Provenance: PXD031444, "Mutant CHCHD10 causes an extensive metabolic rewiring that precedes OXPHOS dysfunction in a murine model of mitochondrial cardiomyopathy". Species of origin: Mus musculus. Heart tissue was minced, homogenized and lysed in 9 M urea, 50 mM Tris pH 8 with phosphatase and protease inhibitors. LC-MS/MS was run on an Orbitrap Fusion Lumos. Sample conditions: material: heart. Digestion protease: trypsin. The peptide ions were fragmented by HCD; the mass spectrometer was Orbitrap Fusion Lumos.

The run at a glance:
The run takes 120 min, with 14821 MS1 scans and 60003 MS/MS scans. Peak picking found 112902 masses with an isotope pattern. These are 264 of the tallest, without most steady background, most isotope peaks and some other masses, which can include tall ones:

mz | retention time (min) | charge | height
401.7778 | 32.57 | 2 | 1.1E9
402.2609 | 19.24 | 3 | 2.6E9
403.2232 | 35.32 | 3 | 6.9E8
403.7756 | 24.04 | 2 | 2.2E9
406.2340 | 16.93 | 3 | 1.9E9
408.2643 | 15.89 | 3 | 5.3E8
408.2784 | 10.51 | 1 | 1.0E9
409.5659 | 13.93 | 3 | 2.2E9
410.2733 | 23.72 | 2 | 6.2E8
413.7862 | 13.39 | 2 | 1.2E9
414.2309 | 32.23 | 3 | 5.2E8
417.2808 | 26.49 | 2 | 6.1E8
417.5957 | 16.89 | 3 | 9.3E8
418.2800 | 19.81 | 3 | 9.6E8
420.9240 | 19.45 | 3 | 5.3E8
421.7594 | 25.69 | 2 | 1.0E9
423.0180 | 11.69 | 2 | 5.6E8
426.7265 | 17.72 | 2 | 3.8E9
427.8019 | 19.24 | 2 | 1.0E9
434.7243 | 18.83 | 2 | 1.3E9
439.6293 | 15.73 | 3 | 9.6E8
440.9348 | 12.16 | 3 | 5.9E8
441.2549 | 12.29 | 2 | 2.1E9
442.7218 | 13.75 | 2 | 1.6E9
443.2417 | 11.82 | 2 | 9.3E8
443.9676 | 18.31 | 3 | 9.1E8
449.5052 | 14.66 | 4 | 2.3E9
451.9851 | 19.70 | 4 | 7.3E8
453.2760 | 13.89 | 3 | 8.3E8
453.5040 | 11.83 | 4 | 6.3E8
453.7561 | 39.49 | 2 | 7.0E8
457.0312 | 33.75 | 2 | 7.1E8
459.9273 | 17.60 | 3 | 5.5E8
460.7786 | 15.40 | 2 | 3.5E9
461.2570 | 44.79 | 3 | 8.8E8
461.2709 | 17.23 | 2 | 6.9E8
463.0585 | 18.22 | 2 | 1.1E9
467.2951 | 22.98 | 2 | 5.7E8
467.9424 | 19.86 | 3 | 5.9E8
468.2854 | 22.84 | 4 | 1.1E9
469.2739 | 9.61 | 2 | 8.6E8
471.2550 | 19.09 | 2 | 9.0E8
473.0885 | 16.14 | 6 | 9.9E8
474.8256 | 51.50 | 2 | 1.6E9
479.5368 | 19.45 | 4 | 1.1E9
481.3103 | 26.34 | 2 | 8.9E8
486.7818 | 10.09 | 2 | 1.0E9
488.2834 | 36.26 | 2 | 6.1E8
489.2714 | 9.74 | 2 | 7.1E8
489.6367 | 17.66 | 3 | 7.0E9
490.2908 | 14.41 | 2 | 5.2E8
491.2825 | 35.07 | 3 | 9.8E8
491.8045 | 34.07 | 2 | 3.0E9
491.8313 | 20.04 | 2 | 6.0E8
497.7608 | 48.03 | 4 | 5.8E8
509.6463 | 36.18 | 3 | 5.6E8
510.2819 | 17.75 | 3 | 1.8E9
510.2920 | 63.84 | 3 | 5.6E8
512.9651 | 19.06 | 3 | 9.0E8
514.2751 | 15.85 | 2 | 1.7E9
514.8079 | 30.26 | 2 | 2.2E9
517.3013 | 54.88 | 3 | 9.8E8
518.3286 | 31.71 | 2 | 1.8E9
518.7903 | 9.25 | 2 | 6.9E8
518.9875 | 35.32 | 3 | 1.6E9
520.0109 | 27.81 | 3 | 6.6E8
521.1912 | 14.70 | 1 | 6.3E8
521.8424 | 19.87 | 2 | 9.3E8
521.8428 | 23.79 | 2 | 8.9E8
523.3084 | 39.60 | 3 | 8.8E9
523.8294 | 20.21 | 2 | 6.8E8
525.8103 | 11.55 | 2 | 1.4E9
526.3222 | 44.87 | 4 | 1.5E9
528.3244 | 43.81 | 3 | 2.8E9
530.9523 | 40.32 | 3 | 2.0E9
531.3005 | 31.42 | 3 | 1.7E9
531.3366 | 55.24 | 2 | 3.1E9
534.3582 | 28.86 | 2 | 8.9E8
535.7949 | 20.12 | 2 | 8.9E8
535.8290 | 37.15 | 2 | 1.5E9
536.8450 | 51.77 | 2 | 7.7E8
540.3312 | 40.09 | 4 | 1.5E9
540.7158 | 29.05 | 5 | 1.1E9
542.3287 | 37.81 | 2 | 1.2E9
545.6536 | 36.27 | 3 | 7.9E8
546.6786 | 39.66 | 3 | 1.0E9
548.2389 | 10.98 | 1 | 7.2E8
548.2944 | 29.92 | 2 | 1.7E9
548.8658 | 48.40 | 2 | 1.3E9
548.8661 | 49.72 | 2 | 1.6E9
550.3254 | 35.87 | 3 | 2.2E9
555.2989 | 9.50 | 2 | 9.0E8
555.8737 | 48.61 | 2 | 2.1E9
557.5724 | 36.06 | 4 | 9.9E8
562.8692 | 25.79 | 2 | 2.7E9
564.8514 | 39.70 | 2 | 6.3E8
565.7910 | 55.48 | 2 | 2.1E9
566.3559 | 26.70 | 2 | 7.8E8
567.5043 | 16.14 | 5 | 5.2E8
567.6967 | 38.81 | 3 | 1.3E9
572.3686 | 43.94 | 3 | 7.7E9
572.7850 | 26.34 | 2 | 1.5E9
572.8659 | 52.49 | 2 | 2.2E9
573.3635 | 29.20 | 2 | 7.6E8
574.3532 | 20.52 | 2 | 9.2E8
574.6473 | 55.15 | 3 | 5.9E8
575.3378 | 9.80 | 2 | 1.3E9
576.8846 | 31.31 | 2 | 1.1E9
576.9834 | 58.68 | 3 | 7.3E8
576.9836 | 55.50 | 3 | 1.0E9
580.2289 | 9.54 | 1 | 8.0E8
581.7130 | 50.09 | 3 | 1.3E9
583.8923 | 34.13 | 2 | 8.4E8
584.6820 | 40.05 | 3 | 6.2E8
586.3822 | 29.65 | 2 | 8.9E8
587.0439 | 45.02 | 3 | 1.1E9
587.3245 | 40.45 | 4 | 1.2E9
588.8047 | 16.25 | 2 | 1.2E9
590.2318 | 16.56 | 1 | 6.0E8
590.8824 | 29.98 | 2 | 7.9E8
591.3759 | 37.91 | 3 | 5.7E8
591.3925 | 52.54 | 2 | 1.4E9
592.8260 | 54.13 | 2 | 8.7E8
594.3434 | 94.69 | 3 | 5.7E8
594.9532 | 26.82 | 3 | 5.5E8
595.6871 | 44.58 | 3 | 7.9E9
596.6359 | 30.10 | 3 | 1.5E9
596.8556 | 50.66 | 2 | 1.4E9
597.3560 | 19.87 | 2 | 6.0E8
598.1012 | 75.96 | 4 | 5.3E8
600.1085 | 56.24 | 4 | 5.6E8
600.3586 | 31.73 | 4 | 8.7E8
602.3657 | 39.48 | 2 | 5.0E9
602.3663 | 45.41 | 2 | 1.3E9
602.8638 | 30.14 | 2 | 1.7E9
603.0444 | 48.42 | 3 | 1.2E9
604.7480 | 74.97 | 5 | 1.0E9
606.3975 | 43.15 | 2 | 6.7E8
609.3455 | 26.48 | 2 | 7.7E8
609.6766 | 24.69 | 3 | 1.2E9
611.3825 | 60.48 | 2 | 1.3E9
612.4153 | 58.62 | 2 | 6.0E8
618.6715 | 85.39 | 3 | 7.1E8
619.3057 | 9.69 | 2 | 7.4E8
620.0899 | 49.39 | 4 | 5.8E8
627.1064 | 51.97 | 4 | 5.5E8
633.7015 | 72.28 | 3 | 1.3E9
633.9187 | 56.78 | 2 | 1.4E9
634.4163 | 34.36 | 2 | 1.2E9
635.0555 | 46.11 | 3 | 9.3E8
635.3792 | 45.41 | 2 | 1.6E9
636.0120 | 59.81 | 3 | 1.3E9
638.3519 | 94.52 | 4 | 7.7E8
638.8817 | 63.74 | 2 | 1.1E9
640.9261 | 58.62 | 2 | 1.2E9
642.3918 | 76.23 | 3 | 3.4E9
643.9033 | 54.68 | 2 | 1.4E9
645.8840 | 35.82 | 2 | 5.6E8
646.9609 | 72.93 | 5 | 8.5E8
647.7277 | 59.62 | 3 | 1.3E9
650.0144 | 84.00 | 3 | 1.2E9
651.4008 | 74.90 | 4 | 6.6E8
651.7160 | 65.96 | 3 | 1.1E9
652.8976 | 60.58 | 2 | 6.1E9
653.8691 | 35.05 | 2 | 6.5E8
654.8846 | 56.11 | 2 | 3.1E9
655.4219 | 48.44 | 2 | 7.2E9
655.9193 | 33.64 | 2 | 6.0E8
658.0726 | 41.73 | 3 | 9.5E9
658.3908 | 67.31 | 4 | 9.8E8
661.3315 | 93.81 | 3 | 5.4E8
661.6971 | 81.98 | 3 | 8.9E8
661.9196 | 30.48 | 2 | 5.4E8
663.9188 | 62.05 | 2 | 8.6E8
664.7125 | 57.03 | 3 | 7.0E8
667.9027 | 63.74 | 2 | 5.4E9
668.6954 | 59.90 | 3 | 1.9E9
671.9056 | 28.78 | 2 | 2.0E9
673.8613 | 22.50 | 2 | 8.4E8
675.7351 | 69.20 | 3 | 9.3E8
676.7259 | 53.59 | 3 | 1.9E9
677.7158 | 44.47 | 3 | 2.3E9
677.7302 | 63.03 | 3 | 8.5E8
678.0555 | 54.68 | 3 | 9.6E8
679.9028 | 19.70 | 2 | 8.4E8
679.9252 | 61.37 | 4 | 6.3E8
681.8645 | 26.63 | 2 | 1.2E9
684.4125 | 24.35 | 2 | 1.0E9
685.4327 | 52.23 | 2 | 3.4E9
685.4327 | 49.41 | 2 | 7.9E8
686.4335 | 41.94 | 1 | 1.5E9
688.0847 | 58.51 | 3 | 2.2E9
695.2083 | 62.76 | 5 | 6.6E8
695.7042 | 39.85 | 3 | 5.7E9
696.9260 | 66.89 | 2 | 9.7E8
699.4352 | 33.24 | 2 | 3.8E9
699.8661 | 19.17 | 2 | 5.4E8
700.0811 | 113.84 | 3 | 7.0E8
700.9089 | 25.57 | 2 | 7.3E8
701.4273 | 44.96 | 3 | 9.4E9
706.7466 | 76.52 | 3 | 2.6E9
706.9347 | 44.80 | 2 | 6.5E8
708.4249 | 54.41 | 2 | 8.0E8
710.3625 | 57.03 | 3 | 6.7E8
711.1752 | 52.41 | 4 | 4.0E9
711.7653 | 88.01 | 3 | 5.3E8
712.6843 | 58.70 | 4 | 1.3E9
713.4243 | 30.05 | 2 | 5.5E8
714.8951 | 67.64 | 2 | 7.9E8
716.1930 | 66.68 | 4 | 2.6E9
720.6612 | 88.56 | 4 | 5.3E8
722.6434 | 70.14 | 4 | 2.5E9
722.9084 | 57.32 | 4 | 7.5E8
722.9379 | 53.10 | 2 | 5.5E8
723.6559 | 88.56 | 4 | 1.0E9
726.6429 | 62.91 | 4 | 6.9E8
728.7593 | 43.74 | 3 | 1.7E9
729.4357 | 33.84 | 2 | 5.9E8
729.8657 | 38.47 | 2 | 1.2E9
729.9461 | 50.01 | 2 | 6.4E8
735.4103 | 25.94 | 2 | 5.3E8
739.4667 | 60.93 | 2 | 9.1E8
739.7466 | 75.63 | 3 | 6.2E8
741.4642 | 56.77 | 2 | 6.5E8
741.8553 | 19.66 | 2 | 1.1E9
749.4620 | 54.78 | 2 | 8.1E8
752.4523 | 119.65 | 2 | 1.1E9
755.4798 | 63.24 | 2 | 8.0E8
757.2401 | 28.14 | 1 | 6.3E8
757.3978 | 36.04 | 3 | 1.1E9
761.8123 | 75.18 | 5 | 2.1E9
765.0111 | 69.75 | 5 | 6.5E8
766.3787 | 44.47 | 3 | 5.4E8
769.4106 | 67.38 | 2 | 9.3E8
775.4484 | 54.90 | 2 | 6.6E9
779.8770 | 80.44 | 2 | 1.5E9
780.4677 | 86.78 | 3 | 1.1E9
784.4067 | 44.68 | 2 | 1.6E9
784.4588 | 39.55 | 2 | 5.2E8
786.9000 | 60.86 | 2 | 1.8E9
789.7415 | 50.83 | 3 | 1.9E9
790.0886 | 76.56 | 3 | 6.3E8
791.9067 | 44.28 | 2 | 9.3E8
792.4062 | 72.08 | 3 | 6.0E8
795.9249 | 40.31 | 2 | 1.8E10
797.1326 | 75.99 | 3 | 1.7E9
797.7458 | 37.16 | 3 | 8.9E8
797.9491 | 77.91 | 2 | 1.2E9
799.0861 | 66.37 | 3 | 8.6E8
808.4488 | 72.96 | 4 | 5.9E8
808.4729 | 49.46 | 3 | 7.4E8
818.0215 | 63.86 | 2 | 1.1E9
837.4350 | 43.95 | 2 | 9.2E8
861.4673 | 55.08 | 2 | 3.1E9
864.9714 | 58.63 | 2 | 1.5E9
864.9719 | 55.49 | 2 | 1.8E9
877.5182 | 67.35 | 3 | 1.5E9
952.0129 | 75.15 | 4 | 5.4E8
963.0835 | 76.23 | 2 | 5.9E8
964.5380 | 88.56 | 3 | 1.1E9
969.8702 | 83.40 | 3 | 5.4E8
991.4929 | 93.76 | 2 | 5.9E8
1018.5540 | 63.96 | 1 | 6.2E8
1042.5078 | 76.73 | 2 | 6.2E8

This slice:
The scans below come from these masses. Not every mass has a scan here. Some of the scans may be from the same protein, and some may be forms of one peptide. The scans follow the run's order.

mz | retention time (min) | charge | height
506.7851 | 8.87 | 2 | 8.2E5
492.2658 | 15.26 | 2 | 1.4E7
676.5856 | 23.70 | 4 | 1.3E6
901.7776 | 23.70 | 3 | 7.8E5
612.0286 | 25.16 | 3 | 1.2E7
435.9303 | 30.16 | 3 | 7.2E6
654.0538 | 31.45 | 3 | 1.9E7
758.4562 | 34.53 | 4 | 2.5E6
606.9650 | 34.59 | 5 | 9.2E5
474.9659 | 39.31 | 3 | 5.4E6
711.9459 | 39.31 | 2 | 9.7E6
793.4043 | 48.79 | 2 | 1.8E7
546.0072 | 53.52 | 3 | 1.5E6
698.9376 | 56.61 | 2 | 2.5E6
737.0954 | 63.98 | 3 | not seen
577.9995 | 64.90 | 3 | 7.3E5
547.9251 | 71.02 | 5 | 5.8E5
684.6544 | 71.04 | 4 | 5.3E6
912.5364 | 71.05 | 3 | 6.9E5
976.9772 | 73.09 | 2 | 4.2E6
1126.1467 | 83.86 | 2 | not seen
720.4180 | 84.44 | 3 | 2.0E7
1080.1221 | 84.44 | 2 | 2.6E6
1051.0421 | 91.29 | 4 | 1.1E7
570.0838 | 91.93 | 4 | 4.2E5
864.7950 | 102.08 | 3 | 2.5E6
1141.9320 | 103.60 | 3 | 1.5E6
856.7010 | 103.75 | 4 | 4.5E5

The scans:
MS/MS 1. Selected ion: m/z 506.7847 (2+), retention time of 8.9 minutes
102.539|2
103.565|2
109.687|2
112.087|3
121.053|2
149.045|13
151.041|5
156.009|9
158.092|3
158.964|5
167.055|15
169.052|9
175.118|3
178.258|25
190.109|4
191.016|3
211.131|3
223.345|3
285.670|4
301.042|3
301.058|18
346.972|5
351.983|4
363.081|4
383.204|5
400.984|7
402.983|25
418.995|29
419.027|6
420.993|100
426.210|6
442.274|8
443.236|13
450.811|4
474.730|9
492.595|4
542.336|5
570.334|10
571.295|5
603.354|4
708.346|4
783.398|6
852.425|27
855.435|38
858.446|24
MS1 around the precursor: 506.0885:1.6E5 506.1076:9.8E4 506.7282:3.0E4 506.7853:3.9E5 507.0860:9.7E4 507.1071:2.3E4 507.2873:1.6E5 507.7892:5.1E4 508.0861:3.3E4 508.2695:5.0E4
Putative peptide: unidentified

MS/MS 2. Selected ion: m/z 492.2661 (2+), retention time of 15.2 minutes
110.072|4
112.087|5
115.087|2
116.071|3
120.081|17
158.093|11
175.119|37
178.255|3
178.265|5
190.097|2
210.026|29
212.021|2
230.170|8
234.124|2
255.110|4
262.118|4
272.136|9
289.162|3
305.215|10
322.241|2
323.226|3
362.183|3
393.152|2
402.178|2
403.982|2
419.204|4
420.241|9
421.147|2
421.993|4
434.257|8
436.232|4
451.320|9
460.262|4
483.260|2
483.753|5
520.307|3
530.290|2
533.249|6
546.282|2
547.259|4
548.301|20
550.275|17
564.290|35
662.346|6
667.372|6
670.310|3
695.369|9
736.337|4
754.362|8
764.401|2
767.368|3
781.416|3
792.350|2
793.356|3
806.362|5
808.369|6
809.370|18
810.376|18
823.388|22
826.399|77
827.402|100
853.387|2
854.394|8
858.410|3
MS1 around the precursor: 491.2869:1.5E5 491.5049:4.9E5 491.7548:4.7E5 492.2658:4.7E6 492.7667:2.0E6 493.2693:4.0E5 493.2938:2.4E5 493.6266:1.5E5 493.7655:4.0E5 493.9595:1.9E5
Putative peptide: [+304.2071]-EGGFGGR
Posterior probability: 85%
Other possibilities: anything else (15%)
Peak assignments: 112.087 = imm. R-NH3 | 120.081 = imm. F | 158.093 = y1-NH3 | 175.119 = y1 | 262.118 = internal-GGF | 272.136 = y3-NH3 | 289.162 = y3 | 305.215 = cleaved tag | 419.204 = y4-NH3 | 434.257 = b1 | 436.232 = y4 | 483.260 = parent-H2O++ | 483.753 = parent-NH3++ | 520.307 = a3 | 530.290 = b3-H2O | 533.249 = y6-NH3 | 548.301 = b3 | 550.275 = y6 | 667.372 = a4 | 695.369 = b4

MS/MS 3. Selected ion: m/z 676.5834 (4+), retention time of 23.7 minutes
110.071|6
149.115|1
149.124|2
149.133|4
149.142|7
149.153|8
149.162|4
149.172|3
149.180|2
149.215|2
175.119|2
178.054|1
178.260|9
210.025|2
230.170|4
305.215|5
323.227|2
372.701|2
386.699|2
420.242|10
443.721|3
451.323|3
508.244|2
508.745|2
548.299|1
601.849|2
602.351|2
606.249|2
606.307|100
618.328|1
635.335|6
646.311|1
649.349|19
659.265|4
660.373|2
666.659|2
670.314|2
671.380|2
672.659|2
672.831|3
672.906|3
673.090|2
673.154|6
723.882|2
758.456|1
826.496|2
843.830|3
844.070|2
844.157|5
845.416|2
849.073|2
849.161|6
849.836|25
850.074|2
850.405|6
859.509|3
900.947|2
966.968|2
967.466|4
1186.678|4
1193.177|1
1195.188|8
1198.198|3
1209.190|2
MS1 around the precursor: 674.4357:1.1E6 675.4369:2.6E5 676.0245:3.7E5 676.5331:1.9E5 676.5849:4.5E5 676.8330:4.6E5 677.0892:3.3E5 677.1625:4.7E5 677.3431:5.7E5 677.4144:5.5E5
Putative peptide: [+304.2071]-DQSHNENEEDK[+304.2071]VSSSSFR
Posterior probability: 90%
Other possibilities: nothing close
Peak assignments: 110.071 = imm. H | 175.119 = y1 | 305.215 = cleaved tag | 386.699 = b4++ | 420.242 = b1 | 443.721 = b5++ | 508.244 = b6++ | 508.745 = b6++ isotope | 548.299 = b2 | 635.335 = b3 | 670.314 = y6

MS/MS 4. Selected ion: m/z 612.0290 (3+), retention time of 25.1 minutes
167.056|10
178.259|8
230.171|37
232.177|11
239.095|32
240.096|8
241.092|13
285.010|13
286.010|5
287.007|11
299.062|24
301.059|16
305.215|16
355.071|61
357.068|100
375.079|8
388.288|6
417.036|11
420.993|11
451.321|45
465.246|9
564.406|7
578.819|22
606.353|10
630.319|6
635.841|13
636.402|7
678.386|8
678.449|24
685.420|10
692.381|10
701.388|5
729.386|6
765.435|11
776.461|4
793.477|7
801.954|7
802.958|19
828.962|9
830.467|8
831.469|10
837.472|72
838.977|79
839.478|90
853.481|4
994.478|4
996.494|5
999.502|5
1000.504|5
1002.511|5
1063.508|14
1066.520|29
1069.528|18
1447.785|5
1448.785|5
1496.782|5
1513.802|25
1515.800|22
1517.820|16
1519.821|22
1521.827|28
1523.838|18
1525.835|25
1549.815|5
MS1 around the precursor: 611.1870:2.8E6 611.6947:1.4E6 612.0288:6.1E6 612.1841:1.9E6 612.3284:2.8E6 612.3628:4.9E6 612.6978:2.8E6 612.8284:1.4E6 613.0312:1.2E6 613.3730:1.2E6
Putative peptide: [+304.2071]-C[+57.0215]GSK[+304.2071]DNIK[+304.2071]
Posterior probability: 90%
Other possibilities: nothing close
Peak assignments: 305.215 = cleaved tag | 451.321 = y1 | 465.246 = b1 | 564.406 = y2 | 578.819 = b5++ | 606.353 = parent-NH3+++ | 635.841 = b6++ | 678.449 = y3 | 685.420 = y7++ | 692.381 = b7++ | 793.477 = y4

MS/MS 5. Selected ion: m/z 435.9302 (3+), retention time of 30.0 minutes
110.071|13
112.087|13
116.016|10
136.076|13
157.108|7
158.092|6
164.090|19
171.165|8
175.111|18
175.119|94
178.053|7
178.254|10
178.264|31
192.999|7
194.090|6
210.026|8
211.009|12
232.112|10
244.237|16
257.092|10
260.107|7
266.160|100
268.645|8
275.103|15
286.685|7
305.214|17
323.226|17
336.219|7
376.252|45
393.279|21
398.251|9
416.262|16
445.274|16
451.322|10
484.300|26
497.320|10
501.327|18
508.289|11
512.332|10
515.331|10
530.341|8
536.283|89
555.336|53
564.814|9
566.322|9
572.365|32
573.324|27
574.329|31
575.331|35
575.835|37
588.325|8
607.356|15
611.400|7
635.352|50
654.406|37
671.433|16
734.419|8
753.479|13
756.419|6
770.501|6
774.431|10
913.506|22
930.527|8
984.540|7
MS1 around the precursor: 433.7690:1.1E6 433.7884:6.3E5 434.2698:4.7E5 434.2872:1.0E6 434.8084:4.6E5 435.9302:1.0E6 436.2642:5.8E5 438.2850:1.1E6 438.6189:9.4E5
Putative peptide: [+304.2071]-AC[+57.0215]VVAGLRR
Posterior probability: 99%
Other possibilities: nothing close
Peak assignments: 112.087 = imm. R-NH3 | 157.108 = y1-H2O | 158.092 = y1-NH3 | 175.119 = y1 | 232.112 = internal-C[+57.0215]V-CO | 260.107 = internal-C[+57.0215]V | 286.685 = y5++ | 305.214 = cleaved tag | 336.219 = y6++ | 376.252 = b1 | 398.251 = internal-AGLR | 484.300 = y4-NH3 | 501.327 = y4 | 508.289 = a2 | 536.283 = b2 | 555.336 = y5-NH3 | 572.365 = y5 | 607.356 = a3 | 635.352 = b3 | 654.406 = y6-NH3 | 671.433 = y6 | 734.419 = b4 | 753.479 = y7-NH3 | 770.501 = y7 | 913.506 = y8-NH3 | 930.527 = y8

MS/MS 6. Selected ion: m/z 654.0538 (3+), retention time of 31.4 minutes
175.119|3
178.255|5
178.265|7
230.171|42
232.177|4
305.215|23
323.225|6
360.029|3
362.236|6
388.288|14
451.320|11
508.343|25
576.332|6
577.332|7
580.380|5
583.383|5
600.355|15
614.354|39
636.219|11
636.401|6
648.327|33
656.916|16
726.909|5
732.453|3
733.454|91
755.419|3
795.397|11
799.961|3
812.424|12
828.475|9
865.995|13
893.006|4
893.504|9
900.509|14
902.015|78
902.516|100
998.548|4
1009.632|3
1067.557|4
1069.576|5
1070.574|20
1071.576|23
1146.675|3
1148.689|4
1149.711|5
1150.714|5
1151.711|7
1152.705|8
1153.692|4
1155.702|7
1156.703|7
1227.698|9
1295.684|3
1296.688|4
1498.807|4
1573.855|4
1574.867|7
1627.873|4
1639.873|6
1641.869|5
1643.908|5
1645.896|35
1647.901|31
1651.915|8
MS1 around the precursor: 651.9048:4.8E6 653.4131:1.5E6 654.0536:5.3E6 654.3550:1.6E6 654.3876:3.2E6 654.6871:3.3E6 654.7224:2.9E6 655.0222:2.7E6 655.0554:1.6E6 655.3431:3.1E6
Putative peptide: [+304.2071]-GGGGDFK[+304.2071]PQGK[+304.2071]
Posterior probability: 99%
Other possibilities: nothing close
Peak assignments: 305.215 = cleaved tag | 362.236 = b1 | 451.320 = y1 | 508.343 = y2 | 583.383 = y5++ | 614.354 = b7++ | 636.401 = y3 | 648.327 = b5 | 656.916 = y6++ | 726.909 = b9++ | 733.454 = y4 | 755.419 = b10++ | 795.397 = b6 | 799.961 = y10++ | 1227.698 = b7

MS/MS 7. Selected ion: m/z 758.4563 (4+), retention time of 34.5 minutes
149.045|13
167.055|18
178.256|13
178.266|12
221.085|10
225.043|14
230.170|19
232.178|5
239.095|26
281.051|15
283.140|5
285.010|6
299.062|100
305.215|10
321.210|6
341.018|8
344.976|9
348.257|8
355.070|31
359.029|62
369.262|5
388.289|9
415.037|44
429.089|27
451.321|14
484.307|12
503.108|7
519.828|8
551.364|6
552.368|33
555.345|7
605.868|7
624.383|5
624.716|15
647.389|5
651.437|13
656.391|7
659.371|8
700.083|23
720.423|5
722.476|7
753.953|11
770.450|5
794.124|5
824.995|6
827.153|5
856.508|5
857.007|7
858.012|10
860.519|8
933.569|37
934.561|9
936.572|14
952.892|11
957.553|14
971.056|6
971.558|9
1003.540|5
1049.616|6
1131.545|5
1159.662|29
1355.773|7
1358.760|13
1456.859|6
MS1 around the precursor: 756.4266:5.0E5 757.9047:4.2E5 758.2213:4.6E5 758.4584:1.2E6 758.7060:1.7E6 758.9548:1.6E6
Putative peptide: [+304.2071]-K[+304.2071]TEAATTAGK[+304.2071]PEPNAVTK[+304.2071]
Posterior probability: 99%
Other possibilities: nothing close
Peak assignments: 283.140 = internal-PNA | 305.215 = cleaved tag | 369.262 = b1++ | 451.321 = y1 | 484.307 = b3++ | 519.828 = b4++ | 552.368 = y2 | 555.345 = b5++ | 605.868 = b6++ | 624.716 = b10+++ | 647.389 = b7-H2O++ | 651.437 = y3 | 656.391 = b7++ | 700.083 = b12+++ | 720.423 = b9++ | 722.476 = y4 | 753.953 = parent-H2O++++ | 770.450 = b14+++ | 794.124 = b15+++ | 824.995 = y10++ | 827.153 = b16+++ | 860.519 = y11++ | 933.569 = y6 | 936.572 = b10++ | 1049.616 = b12++ | 1159.662 = y8

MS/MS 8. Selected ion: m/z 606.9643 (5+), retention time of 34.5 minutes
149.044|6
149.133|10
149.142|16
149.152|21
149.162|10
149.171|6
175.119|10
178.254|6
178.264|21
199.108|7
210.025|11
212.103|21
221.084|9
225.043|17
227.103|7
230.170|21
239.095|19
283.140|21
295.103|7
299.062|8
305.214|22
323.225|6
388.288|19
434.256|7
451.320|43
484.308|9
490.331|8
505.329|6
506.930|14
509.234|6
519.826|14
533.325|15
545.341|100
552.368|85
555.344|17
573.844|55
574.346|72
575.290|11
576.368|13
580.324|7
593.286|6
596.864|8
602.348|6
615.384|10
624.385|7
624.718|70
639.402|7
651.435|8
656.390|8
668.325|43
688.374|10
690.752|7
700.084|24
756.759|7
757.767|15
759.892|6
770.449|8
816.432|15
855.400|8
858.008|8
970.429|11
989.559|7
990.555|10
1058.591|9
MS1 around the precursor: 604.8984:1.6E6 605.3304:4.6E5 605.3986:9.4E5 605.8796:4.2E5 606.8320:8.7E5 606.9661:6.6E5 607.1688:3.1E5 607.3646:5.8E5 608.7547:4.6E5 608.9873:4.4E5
Same neutral mass as scan 7, in a different charge state and at about the same time. The peaks in common include that scan's b5++, b7++, b10+++, b12+++, b14+++, y1, y2 and y3.
Putative peptide: [+304.2071]-K[+304.2071]TEAATTAGK[+304.2071]PEPNAVTK[+304.2071]
Posterior probability: 99%
Other possibilities: nothing close
Peak assignments: 283.140 = internal-PNA | 305.214 = cleaved tag | 451.320 = y1 | 484.308 = b3++ | 509.234 = internal-PEPNA | 519.826 = b4++ | 552.368 = y2 | 555.344 = b5++ | 596.864 = b6-H2O++ | 624.718 = b10+++ | 651.435 = y3 | 656.390 = b7++ | 700.084 = b12+++ | 770.449 = b14+++

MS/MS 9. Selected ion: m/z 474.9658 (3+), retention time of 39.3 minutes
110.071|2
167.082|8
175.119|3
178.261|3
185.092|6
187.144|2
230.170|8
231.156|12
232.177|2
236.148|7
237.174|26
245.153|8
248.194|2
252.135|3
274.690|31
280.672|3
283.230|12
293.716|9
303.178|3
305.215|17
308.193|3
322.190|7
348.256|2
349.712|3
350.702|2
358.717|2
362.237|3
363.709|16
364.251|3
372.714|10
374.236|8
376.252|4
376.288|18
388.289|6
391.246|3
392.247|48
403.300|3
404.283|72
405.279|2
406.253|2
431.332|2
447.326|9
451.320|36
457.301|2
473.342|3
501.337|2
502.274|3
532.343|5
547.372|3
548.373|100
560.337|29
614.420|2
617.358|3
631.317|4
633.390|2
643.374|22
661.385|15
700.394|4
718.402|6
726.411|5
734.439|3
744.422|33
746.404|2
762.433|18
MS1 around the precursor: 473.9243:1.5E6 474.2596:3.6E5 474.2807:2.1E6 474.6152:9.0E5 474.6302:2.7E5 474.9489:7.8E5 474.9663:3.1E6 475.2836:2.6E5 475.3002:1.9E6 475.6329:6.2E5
Putative peptide: [+304.2071]-SPATTLPK[+304.2071]
Posterior probability: 98%
Other possibilities: nothing close
Peak assignments: 274.690 = y2++ | 305.215 = cleaved tag | 364.251 = a1 | 392.247 = b1 | 451.320 = y1 | 532.343 = a3 | 548.373 = y2 | 560.337 = b3 | 633.390 = a4 | 643.374 = b4-H2O | 661.385 = b4 | 734.439 = a5 | 744.422 = b5-H2O | 762.433 = b5

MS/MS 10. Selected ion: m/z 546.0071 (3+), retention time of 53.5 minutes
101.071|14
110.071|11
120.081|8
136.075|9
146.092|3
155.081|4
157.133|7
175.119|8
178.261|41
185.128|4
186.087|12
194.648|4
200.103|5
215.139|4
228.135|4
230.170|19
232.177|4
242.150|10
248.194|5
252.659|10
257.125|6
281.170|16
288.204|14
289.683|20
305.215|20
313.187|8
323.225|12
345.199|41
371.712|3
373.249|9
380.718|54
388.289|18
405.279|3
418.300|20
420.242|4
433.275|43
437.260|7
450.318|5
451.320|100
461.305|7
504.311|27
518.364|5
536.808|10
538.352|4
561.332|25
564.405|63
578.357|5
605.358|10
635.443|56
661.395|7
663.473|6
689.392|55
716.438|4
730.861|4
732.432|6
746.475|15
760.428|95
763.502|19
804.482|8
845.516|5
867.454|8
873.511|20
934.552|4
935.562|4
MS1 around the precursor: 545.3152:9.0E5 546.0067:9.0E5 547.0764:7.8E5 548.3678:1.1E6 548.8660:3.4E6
Putative peptide: [+304.2071]-QAGQALQALK[+304.2071]
Posterior probability: 99%
Other possibilities: nothing close
Peak assignments: 101.071 = imm. Q | 157.133 = internal-AL-CO | 185.128 = internal-AL | 186.087 = internal-GQ | 200.103 = internal-QA | 242.150 = internal-LQ | 257.125 = internal-AGQ | 305.215 = cleaved tag | 313.187 = internal-QAL | 405.279 = a1 | 433.275 = b1 | 451.320 = y1 | 504.311 = b2 | 561.332 = b3 | 564.405 = y2 | 635.443 = y3 | 661.395 = a4 | 689.392 = b4 | 732.432 = a5 | 746.475 = y4-NH3 | 760.428 = b5 | 763.502 = y4 | 845.516 = a6 | 873.511 = b6

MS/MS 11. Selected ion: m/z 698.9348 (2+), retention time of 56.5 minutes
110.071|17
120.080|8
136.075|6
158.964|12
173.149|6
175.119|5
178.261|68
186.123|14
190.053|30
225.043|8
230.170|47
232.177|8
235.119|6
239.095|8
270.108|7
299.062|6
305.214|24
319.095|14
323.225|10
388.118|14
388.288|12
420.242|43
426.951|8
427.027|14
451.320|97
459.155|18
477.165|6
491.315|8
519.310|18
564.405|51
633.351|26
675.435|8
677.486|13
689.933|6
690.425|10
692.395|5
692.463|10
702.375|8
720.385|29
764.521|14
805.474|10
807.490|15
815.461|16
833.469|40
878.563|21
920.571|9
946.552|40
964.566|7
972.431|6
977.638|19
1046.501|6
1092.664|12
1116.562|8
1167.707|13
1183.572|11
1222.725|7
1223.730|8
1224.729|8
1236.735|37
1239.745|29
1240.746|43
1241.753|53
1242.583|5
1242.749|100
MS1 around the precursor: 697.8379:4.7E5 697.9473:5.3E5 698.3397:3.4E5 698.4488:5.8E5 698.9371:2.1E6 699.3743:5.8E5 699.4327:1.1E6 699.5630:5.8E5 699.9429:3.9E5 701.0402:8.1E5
Putative peptide: [+304.2071]-DVNSLLK[+304.2071]
Posterior probability: 99%
Other possibilities: nothing close
Peak assignments: 305.214 = cleaved tag | 420.242 = b1 | 451.320 = y1 | 491.315 = a2 | 519.310 = b2 | 564.405 = y2 | 633.351 = b3 | 677.486 = y3 | 689.933 = parent-H2O++ | 690.425 = parent-NH3++ | 692.395 = a4 | 702.375 = b4-H2O | 720.385 = b4 | 764.521 = y4 | 805.474 = a5 | 815.461 = b5-H2O | 833.469 = b5 | 878.563 = y5 | 946.552 = b6 | 977.638 = y6

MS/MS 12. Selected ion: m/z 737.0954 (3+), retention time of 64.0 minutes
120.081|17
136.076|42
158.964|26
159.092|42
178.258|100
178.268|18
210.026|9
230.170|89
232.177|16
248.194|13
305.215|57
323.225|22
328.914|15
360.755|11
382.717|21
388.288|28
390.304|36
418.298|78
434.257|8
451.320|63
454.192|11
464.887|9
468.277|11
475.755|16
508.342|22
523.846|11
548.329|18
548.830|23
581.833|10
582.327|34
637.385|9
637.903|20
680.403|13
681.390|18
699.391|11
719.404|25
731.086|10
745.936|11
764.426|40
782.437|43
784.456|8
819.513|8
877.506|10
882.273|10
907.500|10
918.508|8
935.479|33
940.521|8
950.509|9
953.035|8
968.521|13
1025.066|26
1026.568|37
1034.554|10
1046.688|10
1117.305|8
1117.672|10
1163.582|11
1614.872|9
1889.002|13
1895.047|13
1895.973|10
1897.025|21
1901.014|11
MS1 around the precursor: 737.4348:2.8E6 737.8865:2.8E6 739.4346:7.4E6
Putative peptide: [+304.2071]-LWDTDVEYK[+304.2071]K[+304.2071]
Posterior probability: 99%
Other possibilities: nothing close
Peak assignments: 136.076 = imm. Y | 159.092 = imm. W | 305.215 = cleaved tag | 390.304 = a1 | 418.298 = b1 | 451.320 = y1 | 523.846 = y3++ | 637.903 = y5++ | 719.404 = b3 | 731.086 = parent-H2O+++ | 745.936 = y7++ | 935.479 = b5 | 1034.554 = b6 | 1046.688 = y3 | 1163.582 = b7

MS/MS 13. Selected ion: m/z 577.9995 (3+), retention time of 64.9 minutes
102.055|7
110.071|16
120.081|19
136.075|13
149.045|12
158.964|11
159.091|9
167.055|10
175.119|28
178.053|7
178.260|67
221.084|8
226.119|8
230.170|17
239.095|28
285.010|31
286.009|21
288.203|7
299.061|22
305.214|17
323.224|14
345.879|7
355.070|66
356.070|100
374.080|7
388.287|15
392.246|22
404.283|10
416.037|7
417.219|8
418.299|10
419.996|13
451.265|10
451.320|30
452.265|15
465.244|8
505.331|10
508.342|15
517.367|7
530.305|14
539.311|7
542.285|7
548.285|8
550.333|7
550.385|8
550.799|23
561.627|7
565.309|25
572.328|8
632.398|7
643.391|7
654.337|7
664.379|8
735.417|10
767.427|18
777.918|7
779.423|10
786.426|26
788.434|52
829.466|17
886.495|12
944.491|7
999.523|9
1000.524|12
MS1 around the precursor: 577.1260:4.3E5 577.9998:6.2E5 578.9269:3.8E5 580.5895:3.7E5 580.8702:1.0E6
Putative peptide: [+304.2071]-VLDRDWLLQNR
Posterior probability: 99%
Other possibilities: nothing close
Peak assignments: 159.091 = imm. W | 175.119 = y1 | 305.214 = cleaved tag | 404.283 = b1 | 417.219 = y3 | 452.265 = b5++ | 517.367 = b2 | 530.305 = y4 | 542.285 = y8-NH3++ | 550.799 = y8++ | 572.328 = parent-NH3+++ | 632.398 = b3 | 643.391 = y5 | 829.466 = y6 | 886.495 = b5-NH3 | 944.491 = y7

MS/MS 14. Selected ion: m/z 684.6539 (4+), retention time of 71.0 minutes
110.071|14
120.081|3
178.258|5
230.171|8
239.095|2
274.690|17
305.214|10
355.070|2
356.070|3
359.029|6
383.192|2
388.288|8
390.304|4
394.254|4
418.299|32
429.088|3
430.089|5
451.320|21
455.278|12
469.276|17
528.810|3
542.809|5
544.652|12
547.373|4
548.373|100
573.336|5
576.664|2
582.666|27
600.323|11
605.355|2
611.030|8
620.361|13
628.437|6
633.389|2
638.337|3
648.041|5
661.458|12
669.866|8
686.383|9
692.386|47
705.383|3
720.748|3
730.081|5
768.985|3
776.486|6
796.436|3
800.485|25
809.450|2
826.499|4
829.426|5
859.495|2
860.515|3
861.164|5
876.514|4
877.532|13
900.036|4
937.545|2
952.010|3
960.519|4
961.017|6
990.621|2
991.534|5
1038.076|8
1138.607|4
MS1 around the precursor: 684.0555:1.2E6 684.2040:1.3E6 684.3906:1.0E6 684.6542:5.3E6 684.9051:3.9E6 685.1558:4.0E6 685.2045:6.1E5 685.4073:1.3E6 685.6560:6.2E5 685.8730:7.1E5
Putative peptide: [+304.2071]-LPIGN[+0.9840]HFDK[+304.2071]NITDIPK[+304.2071]
Posterior probability: 95%
Other possibilities: nothing close
Peak assignments: 110.071 = imm. H | 120.081 = imm. F | 274.690 = y2++ | 305.214 = cleaved tag | 383.192 = internal-PIGN[+0.9840] | 390.304 = a1 | 418.299 = b1 | 451.320 = y1 | 469.276 = b6++ | 542.809 = b7++ | 544.652 = b9+++ | 548.373 = y2 | 582.666 = b10+++ | 600.323 = b8++ | 620.361 = b11+++ | 628.437 = b3 | 661.458 = y3 | 692.386 = b13+++ | 730.081 = b14+++ | 768.985 = y8++ | 776.486 = y4 | 800.485 = b5 | 809.450 = internal-FDK[+304.2071]N | 826.499 = y9++ | 877.532 = y5 | 900.036 = y10++ | 937.545 = b6 | 990.621 = y6 | 1038.076 = b13++

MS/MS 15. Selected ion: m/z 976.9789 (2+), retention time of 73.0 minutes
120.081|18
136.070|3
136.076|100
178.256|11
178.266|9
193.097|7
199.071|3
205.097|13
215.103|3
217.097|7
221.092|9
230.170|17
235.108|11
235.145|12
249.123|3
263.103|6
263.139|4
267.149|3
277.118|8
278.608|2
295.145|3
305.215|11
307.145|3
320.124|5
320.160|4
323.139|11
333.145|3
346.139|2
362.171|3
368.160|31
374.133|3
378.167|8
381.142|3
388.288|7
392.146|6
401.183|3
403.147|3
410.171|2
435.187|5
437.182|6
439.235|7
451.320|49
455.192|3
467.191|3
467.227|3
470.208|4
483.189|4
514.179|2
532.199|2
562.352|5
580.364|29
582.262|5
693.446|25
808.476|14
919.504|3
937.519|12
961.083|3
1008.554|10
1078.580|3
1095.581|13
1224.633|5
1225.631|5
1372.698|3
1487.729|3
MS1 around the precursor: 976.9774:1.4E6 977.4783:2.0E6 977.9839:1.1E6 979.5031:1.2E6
Putative peptide: FGYVDFESAEDLEK[+304.2071]
Posterior probability: 99%
Other possibilities: nothing close
Peak assignments: 120.081 = imm. F | 136.076 = imm. Y | 193.097 = internal-GY-CO | 205.097 = b2 | 215.103 = internal-VD | 221.092 = internal-GY | 235.108 = internal-DF-CO | 235.145 = internal-YV-CO | 249.123 = internal-FE-CO | 263.103 = internal-DF | 263.139 = internal-YV | 277.118 = internal-FE | 305.215 = cleaved tag | 320.160 = internal-GYV | 362.171 = internal-VDF | 368.160 = b3 | 374.133 = internal-DFE-H2O | 378.167 = internal-YVD | 392.146 = internal-DFE | 403.147 = internal-SAED | 435.187 = internal-GYVD | 439.235 = a4 | 451.320 = y1 | 467.227 = b4 | 562.352 = y2-H2O | 580.364 = y2 | 582.262 = b5 | 693.446 = y3 | 808.476 = y4 | 919.504 = y5-H2O | 937.519 = y5 | 1008.554 = y6 | 1095.581 = y7 | 1224.633 = y8 | 1225.631 = y8 isotope

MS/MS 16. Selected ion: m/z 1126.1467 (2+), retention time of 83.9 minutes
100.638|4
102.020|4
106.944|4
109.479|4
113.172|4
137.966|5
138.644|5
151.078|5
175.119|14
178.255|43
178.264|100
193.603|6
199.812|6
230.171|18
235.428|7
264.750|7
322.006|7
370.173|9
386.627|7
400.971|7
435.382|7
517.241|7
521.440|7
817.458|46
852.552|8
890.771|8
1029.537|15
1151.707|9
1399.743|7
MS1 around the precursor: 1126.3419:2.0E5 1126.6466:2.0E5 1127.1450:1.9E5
Putative peptide: [+304.2071]-DK[+304.2071]WLAPDGLIFPDR
Posterior probability: 90%
Other possibilities: nothing close
Peak assignments: 175.119 = y1 | 370.173 = y3-NH3 | 517.241 = y4-NH3 | 817.458 = y7 | 852.552 = b2 | 1029.537 = y9 | 1151.707 = b4 | 1399.743 = y12

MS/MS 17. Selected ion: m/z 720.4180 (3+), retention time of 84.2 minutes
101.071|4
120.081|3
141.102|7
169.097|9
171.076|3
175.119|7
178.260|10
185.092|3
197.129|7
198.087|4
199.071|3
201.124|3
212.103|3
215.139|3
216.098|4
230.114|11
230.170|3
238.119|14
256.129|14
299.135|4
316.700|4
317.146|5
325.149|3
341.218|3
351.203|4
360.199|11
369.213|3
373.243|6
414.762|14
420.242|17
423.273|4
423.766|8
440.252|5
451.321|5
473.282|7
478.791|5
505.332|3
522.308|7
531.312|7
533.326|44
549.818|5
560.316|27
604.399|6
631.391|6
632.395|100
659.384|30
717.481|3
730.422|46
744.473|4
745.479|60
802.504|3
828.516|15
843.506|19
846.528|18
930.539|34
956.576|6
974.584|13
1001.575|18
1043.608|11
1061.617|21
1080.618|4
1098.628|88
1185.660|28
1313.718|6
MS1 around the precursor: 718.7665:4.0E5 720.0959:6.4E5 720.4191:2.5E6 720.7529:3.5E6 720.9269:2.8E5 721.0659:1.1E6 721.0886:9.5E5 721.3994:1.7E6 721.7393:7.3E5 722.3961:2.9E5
Putative peptide: [+304.2071]-DIVLTQSPASLAVSLGQR
Posterior probability: 99%
Other possibilities: nothing close
Peak assignments: 101.071 = imm. Q | 141.102 = internal-PA-CO | 169.097 = internal-PA | 175.119 = y1 | 185.092 = internal-SP | 197.129 = internal-LT-H2O | 198.087 = internal-QS-H2O | 201.124 = internal-SL | 212.103 = internal-TQ-H2O | 215.139 = internal-LT | 216.098 = internal-QS | 230.114 = internal-TQ | 238.119 = internal-SPA-H2O | 256.129 = internal-SPA | 299.135 = internal-TQS-H2O | 317.146 = internal-TQS | 360.199 = y3 | 369.213 = internal-PASL | 420.242 = b1 | 440.252 = internal-PASLA | 473.282 = y4 | 505.332 = a2 | 533.326 = b2 | 549.818 = y11++ | 560.316 = y5 | 604.399 = a3 | 632.395 = b3 | 659.384 = y6 | 717.481 = a4 | 730.422 = y7 | 745.479 = b4 | 828.516 = b5-H2O | 843.506 = y8 | 846.528 = b5 | 930.539 = y9 | 956.576 = b6-H2O | 974.584 = b6 | 1001.575 = y10 | 1043.608 = b7-H2O | 1061.617 = b7 | 1080.618 = y11-H2O | 1098.628 = y11 | 1185.660 = y12 | 1313.718 = y13

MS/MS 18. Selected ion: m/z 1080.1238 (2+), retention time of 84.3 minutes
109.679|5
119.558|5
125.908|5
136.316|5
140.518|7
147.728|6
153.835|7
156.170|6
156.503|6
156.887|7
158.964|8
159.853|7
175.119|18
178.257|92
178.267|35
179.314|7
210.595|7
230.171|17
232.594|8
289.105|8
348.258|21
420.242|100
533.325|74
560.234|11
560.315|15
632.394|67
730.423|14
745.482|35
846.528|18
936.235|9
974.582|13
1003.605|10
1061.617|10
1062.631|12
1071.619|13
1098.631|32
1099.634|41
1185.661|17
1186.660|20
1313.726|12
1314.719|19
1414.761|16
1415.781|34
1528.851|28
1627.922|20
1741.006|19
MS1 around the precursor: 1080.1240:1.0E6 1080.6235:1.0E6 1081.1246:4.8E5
Same neutral mass as scan 17, in a different charge state and at about the same time. The peaks in common include scan 17's b6, b7, y1, y5, y7, y11, y12 and y13.
Putative peptide: [+304.2071]-DIVLTQSPASLAVSLGQR
Posterior probability: 99%
Other possibilities: nothing close
Peak assignments: 175.119 = y1 | 420.242 = b1 | 533.325 = b2 | 560.315 = y5 | 632.394 = b3 | 730.423 = y7 | 745.482 = b4 | 846.528 = b5 | 974.582 = b6 | 1061.617 = b7 | 1071.619 = parent-NH3++ | 1098.631 = y11 | 1099.634 = y11 isotope | 1185.661 = y12 | 1186.660 = y12 isotope | 1313.726 = y13 | 1314.719 = y13 isotope | 1414.761 = y14

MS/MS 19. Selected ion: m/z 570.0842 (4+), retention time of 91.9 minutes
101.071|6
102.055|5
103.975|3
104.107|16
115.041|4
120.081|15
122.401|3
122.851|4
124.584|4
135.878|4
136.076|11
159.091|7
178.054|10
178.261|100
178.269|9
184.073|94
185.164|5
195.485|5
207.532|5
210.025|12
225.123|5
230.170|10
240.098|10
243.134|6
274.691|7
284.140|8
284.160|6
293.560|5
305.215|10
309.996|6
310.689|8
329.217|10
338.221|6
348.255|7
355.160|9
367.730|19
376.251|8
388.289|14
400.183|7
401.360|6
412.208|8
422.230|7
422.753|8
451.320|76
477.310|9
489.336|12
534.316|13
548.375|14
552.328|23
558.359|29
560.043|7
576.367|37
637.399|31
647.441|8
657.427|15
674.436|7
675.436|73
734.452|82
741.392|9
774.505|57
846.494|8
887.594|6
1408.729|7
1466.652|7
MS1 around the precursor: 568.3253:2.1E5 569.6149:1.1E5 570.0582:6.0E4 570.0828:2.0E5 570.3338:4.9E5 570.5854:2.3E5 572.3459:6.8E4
Putative peptide: [+304.2071]-ALSVVLEQDGVQPWK[+304.2071]
Posterior probability: 99%
Other possibilities: nothing close
Peak assignments: 101.071 = imm. Q | 102.055 = imm. E | 159.091 = imm. W | 225.123 = internal-LE-H2O | 243.134 = internal-LE | 284.140 = internal-PW | 305.215 = cleaved tag | 310.689 = y2-NH3++ | 348.255 = a1 | 367.730 = y3++ | 376.251 = b1 | 400.183 = internal-QDGV | 451.320 = y1 | 489.336 = b2 | 548.375 = a3 | 558.359 = b3-H2O | 576.367 = b3 | 637.399 = y2 | 647.441 = a4 | 657.427 = b4-H2O | 675.436 = b4 | 734.452 = y3 | 774.505 = b5 | 887.594 = b6

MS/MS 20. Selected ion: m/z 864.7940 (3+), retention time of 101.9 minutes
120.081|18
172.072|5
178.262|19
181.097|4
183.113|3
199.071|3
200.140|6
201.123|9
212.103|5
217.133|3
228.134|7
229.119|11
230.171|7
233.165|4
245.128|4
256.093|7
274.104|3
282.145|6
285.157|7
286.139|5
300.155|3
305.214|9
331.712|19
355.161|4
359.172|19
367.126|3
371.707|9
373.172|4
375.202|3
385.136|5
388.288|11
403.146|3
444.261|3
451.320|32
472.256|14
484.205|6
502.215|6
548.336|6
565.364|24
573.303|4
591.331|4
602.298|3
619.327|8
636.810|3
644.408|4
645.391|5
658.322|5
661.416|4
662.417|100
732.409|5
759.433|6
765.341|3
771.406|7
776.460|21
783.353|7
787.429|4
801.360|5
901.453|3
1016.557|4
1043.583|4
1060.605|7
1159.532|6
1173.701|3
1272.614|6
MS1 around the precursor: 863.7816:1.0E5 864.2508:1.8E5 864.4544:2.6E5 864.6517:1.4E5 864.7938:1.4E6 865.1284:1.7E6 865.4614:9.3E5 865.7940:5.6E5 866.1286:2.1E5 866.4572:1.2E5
Putative peptide: VEGSEPTTPFNLFIGNLNPNK[+304.2071]
Posterior probability: 99%
Other possibilities: nothing close
Peak assignments: 120.081 = imm. F | 172.072 = internal-GN | 200.140 = internal-NL-CO | 201.123 = a2 | 212.103 = internal-NP | 217.133 = internal-PF-CO | 228.134 = internal-NL | 229.119 = b2 | 245.128 = internal-PF | 256.093 = internal-EGS-H2O | 274.104 = internal-EGS | 282.145 = internal-PTT-H2O | 285.157 = internal-IGN | 286.139 = b3 | 300.155 = internal-PTT | 305.214 = cleaved tag | 331.712 = y3++ | 355.161 = b4-H2O | 359.172 = internal-PFN | 373.172 = b4 | 375.202 = internal-FNL | 403.146 = internal-EGSE | 451.320 = y1 | 472.256 = internal-PFNL | 484.205 = b5-H2O | 502.215 = b5 | 548.336 = y2-NH3 | 565.364 = y2 | 619.327 = internal-PFNLF | 644.408 = y3-H2O | 645.391 = y3-NH3 | 658.322 = internal-PTTPFN | 662.417 = y3 | 732.409 = internal-PFNLFI | 759.433 = y4-NH3 | 776.460 = y4 | 783.353 = b8-H2O | 801.360 = b8 | 1043.583 = y7-NH3 | 1060.605 = y7 | 1159.532 = b11 | 1173.701 = y8 | 1272.614 = b12

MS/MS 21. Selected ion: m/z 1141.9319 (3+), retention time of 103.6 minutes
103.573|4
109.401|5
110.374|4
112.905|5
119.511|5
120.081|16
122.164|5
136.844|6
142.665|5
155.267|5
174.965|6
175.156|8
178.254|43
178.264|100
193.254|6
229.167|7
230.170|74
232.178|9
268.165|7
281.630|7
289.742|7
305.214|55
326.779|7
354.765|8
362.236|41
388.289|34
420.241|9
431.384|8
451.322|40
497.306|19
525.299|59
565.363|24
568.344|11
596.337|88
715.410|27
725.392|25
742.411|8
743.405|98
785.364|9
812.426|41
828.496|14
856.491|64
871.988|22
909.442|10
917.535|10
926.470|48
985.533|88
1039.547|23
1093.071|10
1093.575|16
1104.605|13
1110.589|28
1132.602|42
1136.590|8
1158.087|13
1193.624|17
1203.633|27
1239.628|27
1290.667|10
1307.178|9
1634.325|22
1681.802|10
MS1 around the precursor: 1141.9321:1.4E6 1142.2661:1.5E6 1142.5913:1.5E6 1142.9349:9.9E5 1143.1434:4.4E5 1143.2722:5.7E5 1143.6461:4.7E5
Putative peptide: [+304.2071]-GYAFIEFASFEDAK[+304.2071]EALNSC[+57.0215]NK[+304.2071]
Posterior probability: 99%
Other possibilities: nothing close
Peak assignments: 120.081 = imm. F | 305.214 = cleaved tag | 362.236 = b1 | 451.322 = y1 | 497.306 = a2 | 525.299 = b2 | 565.363 = y2 | 568.344 = a3 | 596.337 = b3 | 715.410 = a4 | 725.392 = y3 | 743.405 = b4 | 812.426 = y4 | 828.496 = a5 | 856.491 = b5 | 871.988 = y10++ | 909.442 = y5-NH3 | 926.470 = y5 | 985.533 = b6 | 1039.547 = y6 | 1093.071 = b14++ | 1093.575 = y7-NH3 | 1104.605 = a7 | 1110.589 = y7 | 1132.602 = b7 | 1203.633 = b8 | 1239.628 = y8 | 1290.667 = b9 | 1681.802 = b12

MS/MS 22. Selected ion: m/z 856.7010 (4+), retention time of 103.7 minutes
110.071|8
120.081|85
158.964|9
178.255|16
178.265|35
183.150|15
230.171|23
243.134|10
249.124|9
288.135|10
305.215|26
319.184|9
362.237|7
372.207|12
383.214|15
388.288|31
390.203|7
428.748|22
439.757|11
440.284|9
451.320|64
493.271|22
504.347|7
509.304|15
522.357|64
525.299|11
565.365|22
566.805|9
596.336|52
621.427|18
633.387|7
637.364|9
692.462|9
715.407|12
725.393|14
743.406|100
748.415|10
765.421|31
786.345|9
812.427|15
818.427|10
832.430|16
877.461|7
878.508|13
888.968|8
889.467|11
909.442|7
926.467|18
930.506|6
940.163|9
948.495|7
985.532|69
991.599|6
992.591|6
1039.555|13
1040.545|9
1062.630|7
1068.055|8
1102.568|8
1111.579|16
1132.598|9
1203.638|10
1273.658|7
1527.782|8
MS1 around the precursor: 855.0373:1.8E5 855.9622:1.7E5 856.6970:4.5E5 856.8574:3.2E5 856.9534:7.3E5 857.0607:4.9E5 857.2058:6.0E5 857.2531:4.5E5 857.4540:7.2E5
The same neutral mass as scan 21, in a different charge state and at about the same time. Shared peaks include scan 21's b7, b8, y1, y2, y3, y4, y5 and y6.
Putative peptide: [+304.2071]-GYAFIEFASFEDAK[+304.2071]EALNSC[+57.0215]NK[+304.2071]
Posterior probability: 99%
Other possibilities: nothing close
Peak assignments: 120.081 = imm. F | 243.134 = internal-IE | 305.215 = cleaved tag | 362.237 = b1 | 390.203 = internal-FIE | 451.320 = y1 | 504.347 = internal-AK[+304.2071] | 525.299 = b2 | 565.365 = y2 | 596.336 = b3 | 633.387 = internal-AK[+304.2071]E | 715.407 = a4 | 725.393 = y3 | 743.406 = b4 | 748.415 = internal-EDAK[+304.2071] | 812.427 = y4 | 909.442 = y5-NH3 | 926.467 = y5 | 985.532 = b6 | 1039.555 = y6 | 1102.568 = y14-NH3++ | 1132.598 = b7 | 1203.638 = b8

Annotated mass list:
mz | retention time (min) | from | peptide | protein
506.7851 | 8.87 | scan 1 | no label | -
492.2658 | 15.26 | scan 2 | [+304.2071]-EGGFGGR | Ncl
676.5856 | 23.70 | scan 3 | [+304.2071]-DQSHNENEEDK[+304.2071]VSSSSFR | Coasy
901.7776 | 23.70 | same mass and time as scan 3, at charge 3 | [+304.2071]-DQSHNENEEDK[+304.2071]VSSSSFR | Coasy
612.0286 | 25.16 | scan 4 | [+304.2071]-C[+57.0215]GSK[+304.2071]DNIK[+304.2071] | Map4 (or a close relative)
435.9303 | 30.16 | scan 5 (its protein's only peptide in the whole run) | [+304.2071]-AC[+57.0215]VVAGLRR | Prxl2b (rests on one peptide)
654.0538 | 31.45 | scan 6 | [+304.2071]-GGGGDFK[+304.2071]PQGK[+304.2071] | Ncl
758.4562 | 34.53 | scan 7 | [+304.2071]-K[+304.2071]TEAATTAGK[+304.2071]PEPNAVTK[+304.2071] | Map4
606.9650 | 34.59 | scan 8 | [+304.2071]-K[+304.2071]TEAATTAGK[+304.2071]PEPNAVTK[+304.2071] | Map4
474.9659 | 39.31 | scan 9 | [+304.2071]-SPATTLPK[+304.2071] | Map4
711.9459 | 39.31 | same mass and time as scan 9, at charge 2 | [+304.2071]-SPATTLPK[+304.2071] | Map4
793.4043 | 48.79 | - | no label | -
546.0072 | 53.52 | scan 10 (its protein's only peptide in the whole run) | [+304.2071]-QAGQALQALK[+304.2071] | Gvin1 (rests on one peptide)
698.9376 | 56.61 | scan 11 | [+304.2071]-DVNSLLK[+304.2071] | Ndufaf4
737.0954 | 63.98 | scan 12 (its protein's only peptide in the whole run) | [+304.2071]-LWDTDVEYK[+304.2071]K[+304.2071] | Tbl2 (rests on one peptide)
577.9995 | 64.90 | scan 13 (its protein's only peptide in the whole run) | [+304.2071]-VLDRDWLLQNR | Crybg3 (rests on one peptide)
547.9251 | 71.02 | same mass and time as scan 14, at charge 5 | [+304.2071]-LPIGN[+0.9840]HFDK[+304.2071]NITDIPK[+304.2071] | Ndufaf4
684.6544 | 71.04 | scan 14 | [+304.2071]-LPIGN[+0.9840]HFDK[+304.2071]NITDIPK[+304.2071] | Ndufaf4
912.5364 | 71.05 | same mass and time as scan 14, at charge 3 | [+304.2071]-LPIGN[+0.9840]HFDK[+304.2071]NITDIPK[+304.2071] | Ndufaf4
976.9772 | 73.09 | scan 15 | FGYVDFESAEDLEK[+304.2071] | Ncl
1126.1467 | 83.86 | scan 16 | [+304.2071]-DK[+304.2071]WLAPDGLIFPDR | Prmt1
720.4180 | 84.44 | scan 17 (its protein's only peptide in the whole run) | [+304.2071]-DIVLTQSPASLAVSLGQR | Ig kappa chain V-III region PC 6684 (P01670) (rests on one peptide)
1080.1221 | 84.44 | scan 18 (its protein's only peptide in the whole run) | [+304.2071]-DIVLTQSPASLAVSLGQR | Ig kappa chain V-III region PC 6684 (P01670) (rests on one peptide)
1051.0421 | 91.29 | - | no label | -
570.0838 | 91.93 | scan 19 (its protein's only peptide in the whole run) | [+304.2071]-ALSVVLEQDGVQPWK[+304.2071] | Hbs1l (rests on one peptide)
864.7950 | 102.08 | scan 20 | VEGSEPTTPFNLFIGNLNPNK[+304.2071] | Ncl
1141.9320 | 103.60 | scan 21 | [+304.2071]-GYAFIEFASFEDAK[+304.2071]EALNSC[+57.0215]NK[+304.2071] | Ncl
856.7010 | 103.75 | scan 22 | [+304.2071]-GYAFIEFASFEDAK[+304.2071]EALNSC[+57.0215]NK[+304.2071] | Ncl

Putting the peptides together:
- Scans 2, 6, 15, 20, 21 and 22: 5 peptides of Nucleolin (Ncl, P09405). These scans cover residues 300-320, 351-364, 525-546, 647-653 and 692-702 of its 707 residues.
- Scans 4, 7, 8 and 9: 3 peptides of Microtubule-associated protein 4 (Map4, P27546). These scans cover residues 798-805, 932-949 and 981-988 of its 1125 residues. 1 of the peptides could also come from a close relative.
- Scans 11 and 14: 2 peptides of NADH dehydrogenase [ubiquinone] 1 alpha subcomplex assembly factor 4 (Ndufaf4, Q9D1H6). These scans cover residues 94-109 and 146-152 of its 173 residues.